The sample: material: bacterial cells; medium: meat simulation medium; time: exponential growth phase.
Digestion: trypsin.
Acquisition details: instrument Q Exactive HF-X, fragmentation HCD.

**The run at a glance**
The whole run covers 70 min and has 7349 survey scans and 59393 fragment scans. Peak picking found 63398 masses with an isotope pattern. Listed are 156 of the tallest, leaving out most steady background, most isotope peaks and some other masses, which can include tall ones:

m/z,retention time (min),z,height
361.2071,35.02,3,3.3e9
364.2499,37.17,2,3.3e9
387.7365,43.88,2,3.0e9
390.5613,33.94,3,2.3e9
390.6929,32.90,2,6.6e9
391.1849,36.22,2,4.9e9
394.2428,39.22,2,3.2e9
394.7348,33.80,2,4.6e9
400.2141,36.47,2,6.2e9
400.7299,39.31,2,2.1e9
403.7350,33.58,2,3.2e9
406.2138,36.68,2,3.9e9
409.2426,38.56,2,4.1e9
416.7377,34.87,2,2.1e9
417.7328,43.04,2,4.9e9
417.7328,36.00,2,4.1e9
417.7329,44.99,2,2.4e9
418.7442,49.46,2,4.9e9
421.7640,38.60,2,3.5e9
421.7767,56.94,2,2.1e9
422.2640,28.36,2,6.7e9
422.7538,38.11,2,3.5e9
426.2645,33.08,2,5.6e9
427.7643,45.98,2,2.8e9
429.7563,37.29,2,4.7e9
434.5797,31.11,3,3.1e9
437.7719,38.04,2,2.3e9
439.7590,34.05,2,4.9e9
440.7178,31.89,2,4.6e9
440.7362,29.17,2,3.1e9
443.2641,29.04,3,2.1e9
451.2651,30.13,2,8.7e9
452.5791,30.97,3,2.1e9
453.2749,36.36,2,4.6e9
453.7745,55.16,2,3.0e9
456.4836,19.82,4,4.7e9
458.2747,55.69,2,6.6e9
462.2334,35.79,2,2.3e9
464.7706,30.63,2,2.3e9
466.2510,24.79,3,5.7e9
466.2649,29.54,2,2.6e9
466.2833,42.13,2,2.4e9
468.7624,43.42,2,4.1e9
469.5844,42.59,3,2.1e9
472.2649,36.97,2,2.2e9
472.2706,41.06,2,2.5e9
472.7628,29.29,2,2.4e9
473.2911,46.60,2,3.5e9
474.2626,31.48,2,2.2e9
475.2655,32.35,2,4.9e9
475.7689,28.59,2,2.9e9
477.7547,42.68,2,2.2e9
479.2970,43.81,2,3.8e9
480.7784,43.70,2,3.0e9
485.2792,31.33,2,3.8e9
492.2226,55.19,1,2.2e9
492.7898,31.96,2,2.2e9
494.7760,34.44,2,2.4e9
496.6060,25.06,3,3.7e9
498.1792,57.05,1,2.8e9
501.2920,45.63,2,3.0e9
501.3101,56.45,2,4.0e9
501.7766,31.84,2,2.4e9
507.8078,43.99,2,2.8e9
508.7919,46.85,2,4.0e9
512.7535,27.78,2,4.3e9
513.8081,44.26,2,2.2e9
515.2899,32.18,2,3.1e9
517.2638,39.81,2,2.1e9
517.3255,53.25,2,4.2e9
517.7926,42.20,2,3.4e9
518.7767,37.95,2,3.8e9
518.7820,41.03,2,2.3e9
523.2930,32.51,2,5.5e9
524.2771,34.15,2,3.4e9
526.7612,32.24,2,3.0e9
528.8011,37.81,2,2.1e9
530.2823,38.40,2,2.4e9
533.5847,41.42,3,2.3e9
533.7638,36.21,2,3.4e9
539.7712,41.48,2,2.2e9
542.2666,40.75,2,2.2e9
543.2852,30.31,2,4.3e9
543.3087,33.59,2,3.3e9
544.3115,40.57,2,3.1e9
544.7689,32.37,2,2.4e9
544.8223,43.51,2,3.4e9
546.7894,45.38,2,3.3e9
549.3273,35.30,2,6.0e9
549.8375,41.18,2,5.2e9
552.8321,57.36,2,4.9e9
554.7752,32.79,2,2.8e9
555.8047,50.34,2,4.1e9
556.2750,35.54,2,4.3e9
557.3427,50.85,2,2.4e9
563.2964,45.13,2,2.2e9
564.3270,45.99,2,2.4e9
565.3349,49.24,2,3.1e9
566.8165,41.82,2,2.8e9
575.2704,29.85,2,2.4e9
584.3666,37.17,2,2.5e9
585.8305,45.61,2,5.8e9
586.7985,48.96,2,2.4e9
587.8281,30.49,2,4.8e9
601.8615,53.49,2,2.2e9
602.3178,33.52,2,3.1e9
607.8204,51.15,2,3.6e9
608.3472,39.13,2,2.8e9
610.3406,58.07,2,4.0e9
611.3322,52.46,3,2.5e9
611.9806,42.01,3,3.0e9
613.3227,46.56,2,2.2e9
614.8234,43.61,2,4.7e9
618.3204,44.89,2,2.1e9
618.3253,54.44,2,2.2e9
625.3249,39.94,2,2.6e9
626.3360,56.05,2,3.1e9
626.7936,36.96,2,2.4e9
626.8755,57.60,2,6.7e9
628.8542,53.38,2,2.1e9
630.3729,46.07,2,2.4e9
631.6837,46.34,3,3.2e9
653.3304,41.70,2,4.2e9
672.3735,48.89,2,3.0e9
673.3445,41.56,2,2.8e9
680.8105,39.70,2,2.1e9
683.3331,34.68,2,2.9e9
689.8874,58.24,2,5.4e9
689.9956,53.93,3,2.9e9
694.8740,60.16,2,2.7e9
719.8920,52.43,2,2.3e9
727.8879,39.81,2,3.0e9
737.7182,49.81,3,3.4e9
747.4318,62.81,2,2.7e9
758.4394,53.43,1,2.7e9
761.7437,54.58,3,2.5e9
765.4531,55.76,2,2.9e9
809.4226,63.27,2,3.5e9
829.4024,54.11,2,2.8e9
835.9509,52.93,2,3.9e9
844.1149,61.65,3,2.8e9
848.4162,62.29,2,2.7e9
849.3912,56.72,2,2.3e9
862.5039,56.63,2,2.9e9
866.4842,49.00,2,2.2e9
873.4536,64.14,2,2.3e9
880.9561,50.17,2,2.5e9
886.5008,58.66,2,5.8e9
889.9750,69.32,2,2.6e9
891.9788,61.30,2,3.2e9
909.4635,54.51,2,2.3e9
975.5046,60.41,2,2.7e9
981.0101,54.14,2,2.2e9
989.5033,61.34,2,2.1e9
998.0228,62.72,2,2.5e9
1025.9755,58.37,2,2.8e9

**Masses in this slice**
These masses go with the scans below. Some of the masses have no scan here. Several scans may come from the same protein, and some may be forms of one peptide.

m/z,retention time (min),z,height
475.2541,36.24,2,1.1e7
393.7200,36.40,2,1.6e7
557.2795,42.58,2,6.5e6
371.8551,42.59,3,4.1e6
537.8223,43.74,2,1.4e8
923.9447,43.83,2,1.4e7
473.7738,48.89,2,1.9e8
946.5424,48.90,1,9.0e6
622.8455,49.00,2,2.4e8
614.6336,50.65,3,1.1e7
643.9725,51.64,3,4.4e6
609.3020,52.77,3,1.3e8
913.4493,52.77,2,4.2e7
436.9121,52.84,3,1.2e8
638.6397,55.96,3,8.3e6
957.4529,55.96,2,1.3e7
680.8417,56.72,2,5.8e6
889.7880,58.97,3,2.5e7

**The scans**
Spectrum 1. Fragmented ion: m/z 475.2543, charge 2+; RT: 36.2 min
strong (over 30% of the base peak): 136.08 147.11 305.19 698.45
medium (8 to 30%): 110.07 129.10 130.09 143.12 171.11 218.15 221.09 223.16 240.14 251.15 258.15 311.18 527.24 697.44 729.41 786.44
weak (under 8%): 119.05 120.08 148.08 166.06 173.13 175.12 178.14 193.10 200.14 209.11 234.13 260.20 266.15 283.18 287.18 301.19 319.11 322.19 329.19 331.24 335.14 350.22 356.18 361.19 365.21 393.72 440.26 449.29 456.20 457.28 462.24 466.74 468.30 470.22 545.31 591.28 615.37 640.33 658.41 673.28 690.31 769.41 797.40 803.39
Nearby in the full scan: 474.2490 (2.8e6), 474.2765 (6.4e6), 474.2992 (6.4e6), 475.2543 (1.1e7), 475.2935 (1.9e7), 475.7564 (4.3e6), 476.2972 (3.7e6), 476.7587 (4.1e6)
Fragment ions:
* 147.11 = y1+
* 260.20 = y2+
* 331.24 = y3+
* 468.30 = y4+
* 615.37 = y5+
* 729.41 = y6+
* 365.21 = y6++
* 786.44 = y7+
* 393.72 = y7++
* 221.09 = b2+
* 335.14 = b3+
* 690.31 = b6+
* 803.39 = b7+
* 129.10 = y1-H2O+
* 130.09 = y1-NH3+
* 769.41 = y7-NH3+
* 673.28 = b6-NH3+
* 193.10 = a2+
* 466.74 = precursor-NH3++
* 209.11 = internal-HA
* 322.19 = internal-HAL
* 356.18 = internal-FHA
* 456.20 = internal-GNFH
* 470.22 = internal-NFHA
* 110.07 = immonium H
* 120.08 = immonium F
* 136.08 = immonium Y
Interpretation: YGNFHALK
P(correct): 99%
Runners-up: none

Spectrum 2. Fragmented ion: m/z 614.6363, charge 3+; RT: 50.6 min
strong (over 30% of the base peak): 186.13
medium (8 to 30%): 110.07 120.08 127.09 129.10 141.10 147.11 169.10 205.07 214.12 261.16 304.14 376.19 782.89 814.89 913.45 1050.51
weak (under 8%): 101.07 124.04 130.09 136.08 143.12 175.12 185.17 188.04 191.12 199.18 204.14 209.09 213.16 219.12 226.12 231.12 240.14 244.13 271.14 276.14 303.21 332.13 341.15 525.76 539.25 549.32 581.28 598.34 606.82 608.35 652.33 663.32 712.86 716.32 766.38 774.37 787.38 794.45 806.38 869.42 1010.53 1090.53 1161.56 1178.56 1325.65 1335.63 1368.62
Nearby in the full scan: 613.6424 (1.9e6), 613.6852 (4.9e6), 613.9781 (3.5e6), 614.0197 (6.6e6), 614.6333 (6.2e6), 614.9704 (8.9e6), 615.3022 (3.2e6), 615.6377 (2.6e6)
Fragment ions:
* 147.11 = y1+
* 261.16 = y2+
* 376.19 = y3+
* 539.25 = y4+
* 652.33 = y5+
* 766.38 = y6+
* 913.45 = y7+
* 1050.51 = y8+
* 525.76 = y8++
* 1178.56 = y9+
* 1325.65 = y10+
* 663.32 = y10++
* 712.86 = y11++
* 814.89 = y13++
* 214.12 = b2+
* 271.14 = b3+
* 129.10 = y1-H2O+
* 130.09 = y1-NH3+
* 244.13 = y2-NH3+
* 581.28 = y9-NH3++
* 782.89 = y13-CH4SO++
* 806.38 = y13-NH3++
* 774.37 = b7-H2O+
* 186.13 = a2+
* 205.07 = internal-GM[Oxidation]
* 276.14 = internal-FQ
* 304.14 = internal-VGM[Oxidation]
* 101.07 = immonium Q
* 110.07 = immonium H
* 120.08 = immonium F
* 136.08 = immonium Y
Interpretation: NVGM[Oxidation]VFQHFNLYDNK
P(correct): 99%
Runners-up: none

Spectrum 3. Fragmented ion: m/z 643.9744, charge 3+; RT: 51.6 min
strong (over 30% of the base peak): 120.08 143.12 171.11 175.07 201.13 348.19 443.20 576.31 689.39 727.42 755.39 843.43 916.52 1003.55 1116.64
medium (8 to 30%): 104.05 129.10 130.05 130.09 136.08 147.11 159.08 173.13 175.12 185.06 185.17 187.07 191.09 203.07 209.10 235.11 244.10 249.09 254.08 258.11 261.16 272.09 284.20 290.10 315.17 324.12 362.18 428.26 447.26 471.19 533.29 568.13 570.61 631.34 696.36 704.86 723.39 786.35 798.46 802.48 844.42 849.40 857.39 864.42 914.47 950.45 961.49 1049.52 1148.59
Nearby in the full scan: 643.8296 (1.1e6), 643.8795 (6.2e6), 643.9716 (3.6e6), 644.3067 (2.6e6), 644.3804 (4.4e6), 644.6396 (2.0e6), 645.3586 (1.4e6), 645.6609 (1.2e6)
Fragment ions:
* 147.11 = y1+
* 849.40 = y7+
* 950.45 = y8+
* 1049.52 = y9+
* 1148.59 = y10+
* 631.34 = y11++
* 704.86 = y12++
* 755.39 = y13++
* 864.42 = y15++
* 203.07 = b2+
* 290.10 = b3+
* 129.10 = y1-H2O+
* 130.09 = y1-NH3+
* 201.13 = y2-NH3+
* 348.19 = y3-NH3+
* 723.39 = y13-CH4SO++
* 185.06 = b2-H2O+
* 272.09 = b3-H2O+
* 175.07 = a2+
* 362.18 = internal-TM[Oxidation]L
* 104.05 = immonium M
* 120.08 = immonium F
Interpretation: DSSMTM[Oxidation]LVVTHEMSFAK
P(correct): 99%
Runners-up: none

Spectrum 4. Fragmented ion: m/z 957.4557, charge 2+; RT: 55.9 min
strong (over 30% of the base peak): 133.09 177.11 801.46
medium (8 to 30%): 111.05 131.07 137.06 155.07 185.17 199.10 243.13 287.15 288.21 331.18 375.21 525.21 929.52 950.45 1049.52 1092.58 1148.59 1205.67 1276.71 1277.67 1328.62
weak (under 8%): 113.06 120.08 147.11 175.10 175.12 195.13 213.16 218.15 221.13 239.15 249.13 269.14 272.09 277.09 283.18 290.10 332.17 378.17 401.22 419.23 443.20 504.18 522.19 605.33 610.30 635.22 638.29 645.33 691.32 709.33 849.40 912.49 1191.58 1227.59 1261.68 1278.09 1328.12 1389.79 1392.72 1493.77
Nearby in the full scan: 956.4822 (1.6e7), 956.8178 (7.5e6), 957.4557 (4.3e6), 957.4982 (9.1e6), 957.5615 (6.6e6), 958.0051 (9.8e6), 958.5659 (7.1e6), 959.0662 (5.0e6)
Relative to scan 3, the neutral mass is about 16.00 Da lighter. Shared peaks include scan 3's b3+, y1+, y7+, y8+, y9+ and y10+.
Fragment ions:
* 147.11 = y1+
* 218.15 = y2+
* 849.40 = y7+
* 950.45 = y8+
* 1049.52 = y9+
* 1148.59 = y10+
* 1261.68 = y11+
* 1392.72 = y12+
* 1493.77 = y13+
* 290.10 = b3+
* 522.19 = b5+
* 272.09 = b3-H2O+
* 504.18 = b5-H2O+
* 635.22 = b6-H2O+
* 120.08 = immonium F
Interpretation: DSSMTMLVVTHEMSFAK
P(correct): 90%
Runners-up: none
Probable second peptide in the scan: TFEM[Oxidation]IALYQPVTTDLR (2+, m/z 957.50): y1+ 175.12, b2+ 249.13, y2+ 288.21, b3+ 378.17, b4+ 525.21, y5+ 605.33, b5+ 638.29, b6+ 709.33, y7+ 801.46, y8+ 929.52, y9+ 1092.58, y10+ 1205.67, y11+ 1276.71, y12+ 1389.79

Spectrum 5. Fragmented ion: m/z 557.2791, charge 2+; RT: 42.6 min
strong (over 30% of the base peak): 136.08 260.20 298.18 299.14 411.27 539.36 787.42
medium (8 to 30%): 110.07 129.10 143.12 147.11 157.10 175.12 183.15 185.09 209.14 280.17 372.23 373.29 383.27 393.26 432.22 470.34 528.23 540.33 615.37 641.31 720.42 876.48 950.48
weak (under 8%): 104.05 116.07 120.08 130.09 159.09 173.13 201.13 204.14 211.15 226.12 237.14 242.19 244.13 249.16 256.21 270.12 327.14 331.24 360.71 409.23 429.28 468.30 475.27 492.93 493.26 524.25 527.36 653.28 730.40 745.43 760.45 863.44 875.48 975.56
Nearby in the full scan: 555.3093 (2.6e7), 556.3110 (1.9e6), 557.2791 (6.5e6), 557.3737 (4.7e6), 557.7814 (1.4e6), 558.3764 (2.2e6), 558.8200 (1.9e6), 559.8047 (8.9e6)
Compared with scan 1, this peptide measures about 164.05 Da heavier. The peaks in common include that scan's y1+, y2+, y3+, y4+ and y5+. Shifted by that mass: scan 1's y7+ to 950.48 (y8+ here).
Fragment ions:
* 147.11 = y1+
* 260.20 = y2+
* 331.24 = y3+
* 468.30 = y4+
* 615.37 = y5+
* 730.40 = y6+
* 787.42 = y7+
* 950.48 = y8+
* 327.14 = b2+
* 129.10 = y1-H2O+
* 130.09 = y1-NH3+
* 242.19 = y2-H2O+
* 299.14 = a2+
* 110.07 = immonium H
* 120.08 = immonium F
* 136.08 = immonium Y
Interpretation: YYGN[Deamidated]FHALK
P(correct): 99%
Runners-up: none

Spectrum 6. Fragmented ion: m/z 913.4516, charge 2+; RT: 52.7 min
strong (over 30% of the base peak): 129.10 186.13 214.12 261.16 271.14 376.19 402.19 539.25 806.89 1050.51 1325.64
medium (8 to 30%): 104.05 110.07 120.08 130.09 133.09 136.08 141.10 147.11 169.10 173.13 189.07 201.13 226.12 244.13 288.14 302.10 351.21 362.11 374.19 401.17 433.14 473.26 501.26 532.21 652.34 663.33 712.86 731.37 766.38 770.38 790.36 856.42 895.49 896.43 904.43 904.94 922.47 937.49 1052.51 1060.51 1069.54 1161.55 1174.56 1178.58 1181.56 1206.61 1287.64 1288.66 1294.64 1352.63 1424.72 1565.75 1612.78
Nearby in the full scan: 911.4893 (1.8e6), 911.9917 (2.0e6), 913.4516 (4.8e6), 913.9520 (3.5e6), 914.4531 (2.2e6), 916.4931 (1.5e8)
Compared with scan 2, this peptide measures about 16.00 Da lighter. Shared peaks include that scan's y4+, y5+, y6+, y8+, y9+, y10+, y10++ and y11++. Moved by the same mass, divided by the ion's charge: scan 2's y13++ to 806.89.
Fragment ions:
* 147.11 = y1+
* 261.16 = y2+
* 376.19 = y3+
* 539.25 = y4+
* 652.34 = y5+
* 766.38 = y6+
* 1050.51 = y8+
* 1178.58 = y9+
* 1325.64 = y10+
* 663.33 = y10++
* 1424.72 = y11+
* 712.86 = y11++
* 1612.78 = y13+
* 806.89 = y13++
* 856.42 = y14++
* 214.12 = b2+
* 271.14 = b3+
* 402.19 = b4+
* 501.26 = b5+
* 1060.51 = b9+
* 1174.56 = b10+
* 1287.64 = b11+
* 1565.75 = b13+
* 129.10 = y1-H2O+
* 130.09 = y1-NH3+
* 244.13 = y2-NH3+
* 896.43 = y7-NH3+
* 1161.55 = y9-NH3+
* 186.13 = a2+
* 374.19 = a4+
* 473.26 = a5+
* 904.94 = precursor-NH3++
* 189.07 = internal-GM
* 288.14 = internal-VGM
* 104.05 = immonium M
* 110.07 = immonium H
* 120.08 = immonium F
* 136.08 = immonium Y
Interpretation: NVGMVFQHFNLYDNK
P(correct): 99%
Runners-up: none
Probable second peptide in the scan: DMDAVLENGSEGVGLYR (2+, m/z 912.93): b3+ 362.11, b4+ 433.14, b5+ 532.21, y9+ 937.49

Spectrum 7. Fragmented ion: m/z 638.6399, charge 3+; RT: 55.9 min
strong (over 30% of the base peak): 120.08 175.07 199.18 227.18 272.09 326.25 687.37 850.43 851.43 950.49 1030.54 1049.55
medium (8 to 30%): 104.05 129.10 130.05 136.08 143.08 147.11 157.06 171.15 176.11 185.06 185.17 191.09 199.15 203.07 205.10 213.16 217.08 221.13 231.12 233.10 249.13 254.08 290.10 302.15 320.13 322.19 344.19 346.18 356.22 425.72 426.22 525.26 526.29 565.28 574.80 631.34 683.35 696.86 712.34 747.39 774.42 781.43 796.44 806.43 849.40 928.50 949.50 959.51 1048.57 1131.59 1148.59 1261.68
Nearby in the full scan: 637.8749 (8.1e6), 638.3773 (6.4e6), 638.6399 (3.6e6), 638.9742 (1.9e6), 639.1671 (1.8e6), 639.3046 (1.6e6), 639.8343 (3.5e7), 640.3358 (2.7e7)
The same neutral mass as scan 4, at another charge and at about the same time. The peaks in common include that scan's b3+, y1+, y7+, y10+ and y11+.
Fragment ions:
* 147.11 = y1+
* 712.34 = y6+
* 849.40 = y7+
* 525.26 = y9++
* 1148.59 = y10+
* 574.80 = y10++
* 1261.68 = y11+
* 631.34 = y11++
* 696.86 = y12++
* 747.39 = y13++
* 203.07 = b2+
* 290.10 = b3+
* 129.10 = y1-H2O+
* 565.28 = y5-H2O+
* 185.06 = b2-H2O+
* 272.09 = b3-H2O+
* 175.07 = a2+
* 320.13 = internal-SMT
* 346.18 = internal-TML
* 104.05 = immonium M
* 120.08 = immonium F
Interpretation: DSSMTMLVVTHEMSFAK
P(correct): 99%
Runners-up: none

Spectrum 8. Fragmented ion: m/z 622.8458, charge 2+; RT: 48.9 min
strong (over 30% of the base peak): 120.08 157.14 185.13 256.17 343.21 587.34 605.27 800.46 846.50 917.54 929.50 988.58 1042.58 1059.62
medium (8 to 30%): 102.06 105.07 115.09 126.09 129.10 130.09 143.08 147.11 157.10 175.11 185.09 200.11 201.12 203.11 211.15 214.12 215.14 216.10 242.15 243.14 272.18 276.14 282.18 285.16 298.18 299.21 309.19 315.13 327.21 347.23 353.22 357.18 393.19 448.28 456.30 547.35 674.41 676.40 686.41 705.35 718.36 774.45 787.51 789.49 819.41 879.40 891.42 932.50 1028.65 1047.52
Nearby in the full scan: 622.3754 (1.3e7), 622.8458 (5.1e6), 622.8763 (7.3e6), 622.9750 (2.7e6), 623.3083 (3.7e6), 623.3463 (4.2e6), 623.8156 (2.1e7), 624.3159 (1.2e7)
Fragment ions:
* 272.18 = y2+
* 343.21 = y3+
* 456.30 = y4+
* 587.34 = y5+
* 686.41 = y6+
* 800.46 = y7+
* 929.50 = y8+
* 1042.58 = y9+
* 203.11 = b2+
* 185.09 = b2-H2O+
* 298.18 = b3-H2O+
* 175.11 = a2+
* 282.18 = internal-LAP
* 357.18 = internal-LEN
* 102.06 = immonium E
Interpretation: TTLENVMLAPR
P(correct): 99%
Runners-up: none
Probable second peptide in the scan: ALAAAGLEVTSIK (2+, m/z 622.37): y1+ 147.11, b2+ 185.13, b3+ 256.17, b4+ 327.21, y3+ 347.23, y4+ 448.28, y5+ 547.35, y6+ 676.40, y7+ 789.49, y8+ 846.50, y9+ 917.54, y10+ 988.58, y11+ 1059.62

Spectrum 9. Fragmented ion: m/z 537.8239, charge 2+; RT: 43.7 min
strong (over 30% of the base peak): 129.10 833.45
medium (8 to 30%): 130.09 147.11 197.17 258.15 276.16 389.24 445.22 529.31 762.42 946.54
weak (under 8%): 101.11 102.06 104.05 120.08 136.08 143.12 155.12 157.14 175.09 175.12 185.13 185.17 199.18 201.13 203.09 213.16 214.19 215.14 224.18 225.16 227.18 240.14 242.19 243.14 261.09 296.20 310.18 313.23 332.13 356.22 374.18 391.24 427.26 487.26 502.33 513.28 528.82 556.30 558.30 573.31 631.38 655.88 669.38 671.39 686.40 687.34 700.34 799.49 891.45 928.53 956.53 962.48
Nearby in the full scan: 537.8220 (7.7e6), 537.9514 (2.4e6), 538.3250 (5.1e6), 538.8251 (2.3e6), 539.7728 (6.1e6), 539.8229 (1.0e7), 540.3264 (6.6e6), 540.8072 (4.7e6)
Fragment ions:
* 147.11 = y1+
* 276.16 = y2+
* 389.24 = y3+
* 502.33 = y4+
* 631.38 = y5+
* 762.42 = y6+
* 833.45 = y7+
* 946.54 = y8+
* 242.19 = b2+
* 313.23 = b3+
* 573.31 = b5+
* 686.40 = b6+
* 799.49 = b7+
* 928.53 = b8+
* 129.10 = y1-H2O+
* 130.09 = y1-NH3+
* 258.15 = y2-H2O+
* 224.18 = b2-H2O+
* 225.16 = b2-NH3+
* 296.20 = b3-NH3+
* 669.38 = b6-NH3+
* 391.24 = b7-H2O++
* 101.11 = a1+
* 214.19 = a2+
* 528.82 = precursor-H2O++
* 529.31 = precursor-NH3++
* 157.14 = internal-LA-CO
* 175.09 = internal-AM-CO
* 185.13 = internal-LA
* 199.18 = internal-LL-CO
* 203.09 = internal-AM
* 215.14 = internal-EL-CO
* 227.18 = internal-LL
* 243.14 = internal-EL
* 261.09 = internal-ME
* 332.13 = internal-AME
* 356.22 = internal-ELL
* 374.18 = internal-MEL
* 445.22 = internal-LAME
* 487.26 = internal-MELL
* 102.06 = immonium E
* 104.05 = immonium M
Interpretation: KLAMELLEK
P(correct): 99%
Runners-up: none

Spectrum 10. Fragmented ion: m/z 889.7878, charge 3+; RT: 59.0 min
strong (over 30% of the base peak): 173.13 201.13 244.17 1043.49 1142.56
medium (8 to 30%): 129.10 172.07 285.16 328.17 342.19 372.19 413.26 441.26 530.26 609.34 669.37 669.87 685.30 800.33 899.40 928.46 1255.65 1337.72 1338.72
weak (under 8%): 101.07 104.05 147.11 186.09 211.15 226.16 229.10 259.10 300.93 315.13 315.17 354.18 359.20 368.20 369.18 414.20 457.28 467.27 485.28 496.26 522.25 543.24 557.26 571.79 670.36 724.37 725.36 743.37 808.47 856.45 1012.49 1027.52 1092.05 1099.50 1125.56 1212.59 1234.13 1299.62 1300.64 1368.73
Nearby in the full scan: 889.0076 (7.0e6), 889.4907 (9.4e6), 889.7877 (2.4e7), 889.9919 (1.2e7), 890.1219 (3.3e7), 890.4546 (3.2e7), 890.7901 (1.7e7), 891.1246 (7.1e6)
Fragment ions:
* 147.11 = y1+
* 244.17 = y2+
* 359.20 = y3+
* 496.26 = y4+
* 609.34 = y5+
* 724.37 = y6+
* 928.46 = y8+
* 1043.49 = y9+
* 522.25 = y9++
* 1142.56 = y10+
* 571.79 = y10++
* 1255.65 = y11+
* 1368.73 = y12+
* 1027.52 = y18++
* 1092.05 = y19++
* 1234.13 = y22++
* 201.13 = b2+
* 315.17 = b3+
* 372.19 = b4+
* 485.28 = b5+
* 743.37 = b7+
* 856.45 = b8+
* 1299.62 = b12+
* 1212.59 = b22++
* 129.10 = y1-H2O+
* 226.16 = y2-H2O+
* 354.18 = b4-H2O+
* 467.27 = b5-H2O+
* 725.36 = b7-H2O+
* 173.13 = a2+
* 457.28 = a5+
* 172.07 = internal-NG
* 186.09 = internal-GQ
* 259.10 = internal-EE
* 285.16 = internal-NGL
* 315.13 = internal-EGQ
* 414.20 = internal-NGLE
* 101.07 = immonium Q
Interpretation: TVNGLEEIEEGQLLVN[Deamidated]GFDLHDPK
P(correct): 99%
Runners-up: none

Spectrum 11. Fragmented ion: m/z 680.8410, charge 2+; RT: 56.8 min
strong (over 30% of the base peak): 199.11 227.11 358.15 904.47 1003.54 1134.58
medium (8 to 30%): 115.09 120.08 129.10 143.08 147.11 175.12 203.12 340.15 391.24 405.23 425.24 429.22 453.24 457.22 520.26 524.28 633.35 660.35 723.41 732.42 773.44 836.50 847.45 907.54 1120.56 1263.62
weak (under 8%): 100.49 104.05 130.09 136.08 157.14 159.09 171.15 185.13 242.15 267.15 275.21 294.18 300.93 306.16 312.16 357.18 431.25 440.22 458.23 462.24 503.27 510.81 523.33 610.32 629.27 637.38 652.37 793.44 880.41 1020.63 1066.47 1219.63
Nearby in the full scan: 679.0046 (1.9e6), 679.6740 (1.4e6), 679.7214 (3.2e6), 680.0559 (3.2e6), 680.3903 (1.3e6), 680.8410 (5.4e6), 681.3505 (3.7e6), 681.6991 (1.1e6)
Fragment ions:
* 175.12 = y1+
* 306.16 = y2+
* 405.23 = y3+
* 520.26 = y4+
* 633.35 = y5+
* 732.42 = y6+
* 847.45 = y7+
* 904.47 = y8+
* 1003.54 = y9+
* 1134.58 = y10+
* 1263.62 = y11+
* 227.11 = b2+
* 358.15 = b3+
* 457.22 = b4+
* 629.27 = b6+
* 199.11 = a2+
* 429.22 = a4+
* 104.05 = immonium M
Interpretation: PEMVGDVLDVMR
P(correct): 99%
Runners-up: none

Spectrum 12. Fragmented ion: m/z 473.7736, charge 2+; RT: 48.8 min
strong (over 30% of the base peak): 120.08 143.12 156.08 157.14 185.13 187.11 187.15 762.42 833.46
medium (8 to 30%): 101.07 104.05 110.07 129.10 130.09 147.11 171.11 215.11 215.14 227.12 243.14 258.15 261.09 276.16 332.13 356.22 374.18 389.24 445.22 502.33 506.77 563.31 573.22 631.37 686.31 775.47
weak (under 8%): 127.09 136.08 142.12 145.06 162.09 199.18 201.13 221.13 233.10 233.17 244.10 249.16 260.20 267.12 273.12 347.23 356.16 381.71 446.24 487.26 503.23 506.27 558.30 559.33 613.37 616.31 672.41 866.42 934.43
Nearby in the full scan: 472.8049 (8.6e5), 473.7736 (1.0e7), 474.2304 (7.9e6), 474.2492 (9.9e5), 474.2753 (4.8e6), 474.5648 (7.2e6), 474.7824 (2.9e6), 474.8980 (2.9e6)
Relative to scan 9, the neutral mass is about 128.10 Da lighter. Recurring here: that scan's y1+, y2+, y3+, y4+, y5+, y6+ and y7+. Moved by the same mass: scan 9's b3+ to 185.13 (b2+ here), b5+ to 445.22 (b4+ here), b6+ to 558.30 (b5+ here).
Fragment ions:
* 147.11 = y1+
* 276.16 = y2+
* 389.24 = y3+
* 502.33 = y4+
* 631.37 = y5+
* 762.42 = y6+
* 381.71 = y6++
* 833.46 = y7+
* 185.13 = b2+
* 445.22 = b4+
* 558.30 = b5+
* 129.10 = y1-H2O+
* 130.09 = y1-NH3+
* 258.15 = y2-H2O+
* 613.37 = y5-H2O+
* 157.14 = a2+
* 332.13 = internal-AME
* 356.22 = internal-ELL
* 374.18 = internal-MEL
* 487.26 = internal-MELL
* 104.05 = immonium M
Interpretation: LAMELLEK
P(correct): 99%
Runners-up: none

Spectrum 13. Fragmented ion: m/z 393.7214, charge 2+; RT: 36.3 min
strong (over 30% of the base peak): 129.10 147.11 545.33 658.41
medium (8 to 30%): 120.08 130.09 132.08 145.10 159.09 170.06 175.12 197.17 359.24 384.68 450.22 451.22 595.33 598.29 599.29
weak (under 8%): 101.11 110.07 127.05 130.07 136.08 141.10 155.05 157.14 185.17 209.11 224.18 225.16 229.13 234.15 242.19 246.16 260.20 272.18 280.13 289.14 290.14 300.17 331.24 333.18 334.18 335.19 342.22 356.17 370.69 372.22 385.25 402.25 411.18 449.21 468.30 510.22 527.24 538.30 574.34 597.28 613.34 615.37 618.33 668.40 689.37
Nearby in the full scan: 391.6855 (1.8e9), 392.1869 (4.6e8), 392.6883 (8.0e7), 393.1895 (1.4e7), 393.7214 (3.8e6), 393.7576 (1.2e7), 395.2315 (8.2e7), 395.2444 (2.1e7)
Against scan 1, this peptide measures about 163.07 Da lighter. The peaks in common include that scan's y1+, y2+, y3+, y4+ and y5+. Shifted by that mass: that scan's b6+ to 527.24 (b5+ here).
Fragment ions:
* 147.11 = y1+
* 260.20 = y2+
* 331.24 = y3+
* 468.30 = y4+
* 615.37 = y5+
* 527.24 = b5+
* 129.10 = y1-H2O+
* 130.09 = y1-NH3+
* 242.19 = y2-H2O+
* 155.05 = b2-NH3+
* 510.22 = b5-NH3+
* 101.11 = immonium K
* 110.07 = immonium H
* 120.08 = immonium F
Interpretation: GNFHALK
P(correct): 90%
Runners-up: none

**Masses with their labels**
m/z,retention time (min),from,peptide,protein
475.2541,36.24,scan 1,YGNFHALK,Glutamate transport ATP-binding protein (A0ABP2BC05)
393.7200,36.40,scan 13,GNFHALK,Glutamate transport ATP-binding protein (A0ABP2BC05)
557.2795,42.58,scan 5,YYGN[Deamidated]FHALK,Glutamate transport ATP-binding protein (A0ABP2BC05)
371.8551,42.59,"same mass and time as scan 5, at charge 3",YYGN[Deamidated]FHALK,Glutamate transport ATP-binding protein (A0ABP2BC05)
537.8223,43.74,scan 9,KLAMELLEK,Glutamate transport ATP-binding protein (A0ABP2BC05)
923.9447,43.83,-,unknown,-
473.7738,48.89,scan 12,LAMELLEK,Glutamate transport ATP-binding protein (A0ABP2BC05)
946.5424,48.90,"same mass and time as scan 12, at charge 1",LAMELLEK,Glutamate transport ATP-binding protein (A0ABP2BC05)
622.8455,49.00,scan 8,TTLENVMLAPR,Glutamate transport ATP-binding protein (A0ABP2BC05)
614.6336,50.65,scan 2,NVGM[Oxidation]VFQHFNLYDNK,Glutamate transport ATP-binding protein (A0ABP2BC05)
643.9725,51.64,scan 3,DSSMTM[Oxidation]LVVTHEMSFAK,Glutamate transport ATP-binding protein (A0ABP2BC05)
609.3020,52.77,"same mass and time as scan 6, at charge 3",NVGMVFQHFNLYDNK,Glutamate transport ATP-binding protein (A0ABP2BC05)
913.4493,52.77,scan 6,NVGMVFQHFNLYDNK,Glutamate transport ATP-binding protein (A0ABP2BC05)
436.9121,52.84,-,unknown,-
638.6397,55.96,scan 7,DSSMTMLVVTHEMSFAK,Glutamate transport ATP-binding protein (A0ABP2BC05)
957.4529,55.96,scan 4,DSSMTMLVVTHEMSFAK,Glutamate transport ATP-binding protein (A0ABP2BC05)
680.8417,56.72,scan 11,PEMVGDVLDVMR,Glutamate transport ATP-binding protein (A0ABP2BC05)
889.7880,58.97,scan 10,TVNGLEEIEEGQLLVN[Deamidated]GFDLHDPK,Glutamate transport ATP-binding protein (A0ABP2BC05)

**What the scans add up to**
- Scans 1, 2, 3, 4, 5, 6, 7, 8, 9, 10, 11, 12 and 13: 10 peptides of Glutamate transport ATP-binding protein (C122C_1643, A0ABP2BC05). These scans cover residues 12-20, 48-71, 80-105, 117-125, 171-182 and 187-203 of its 245 residues.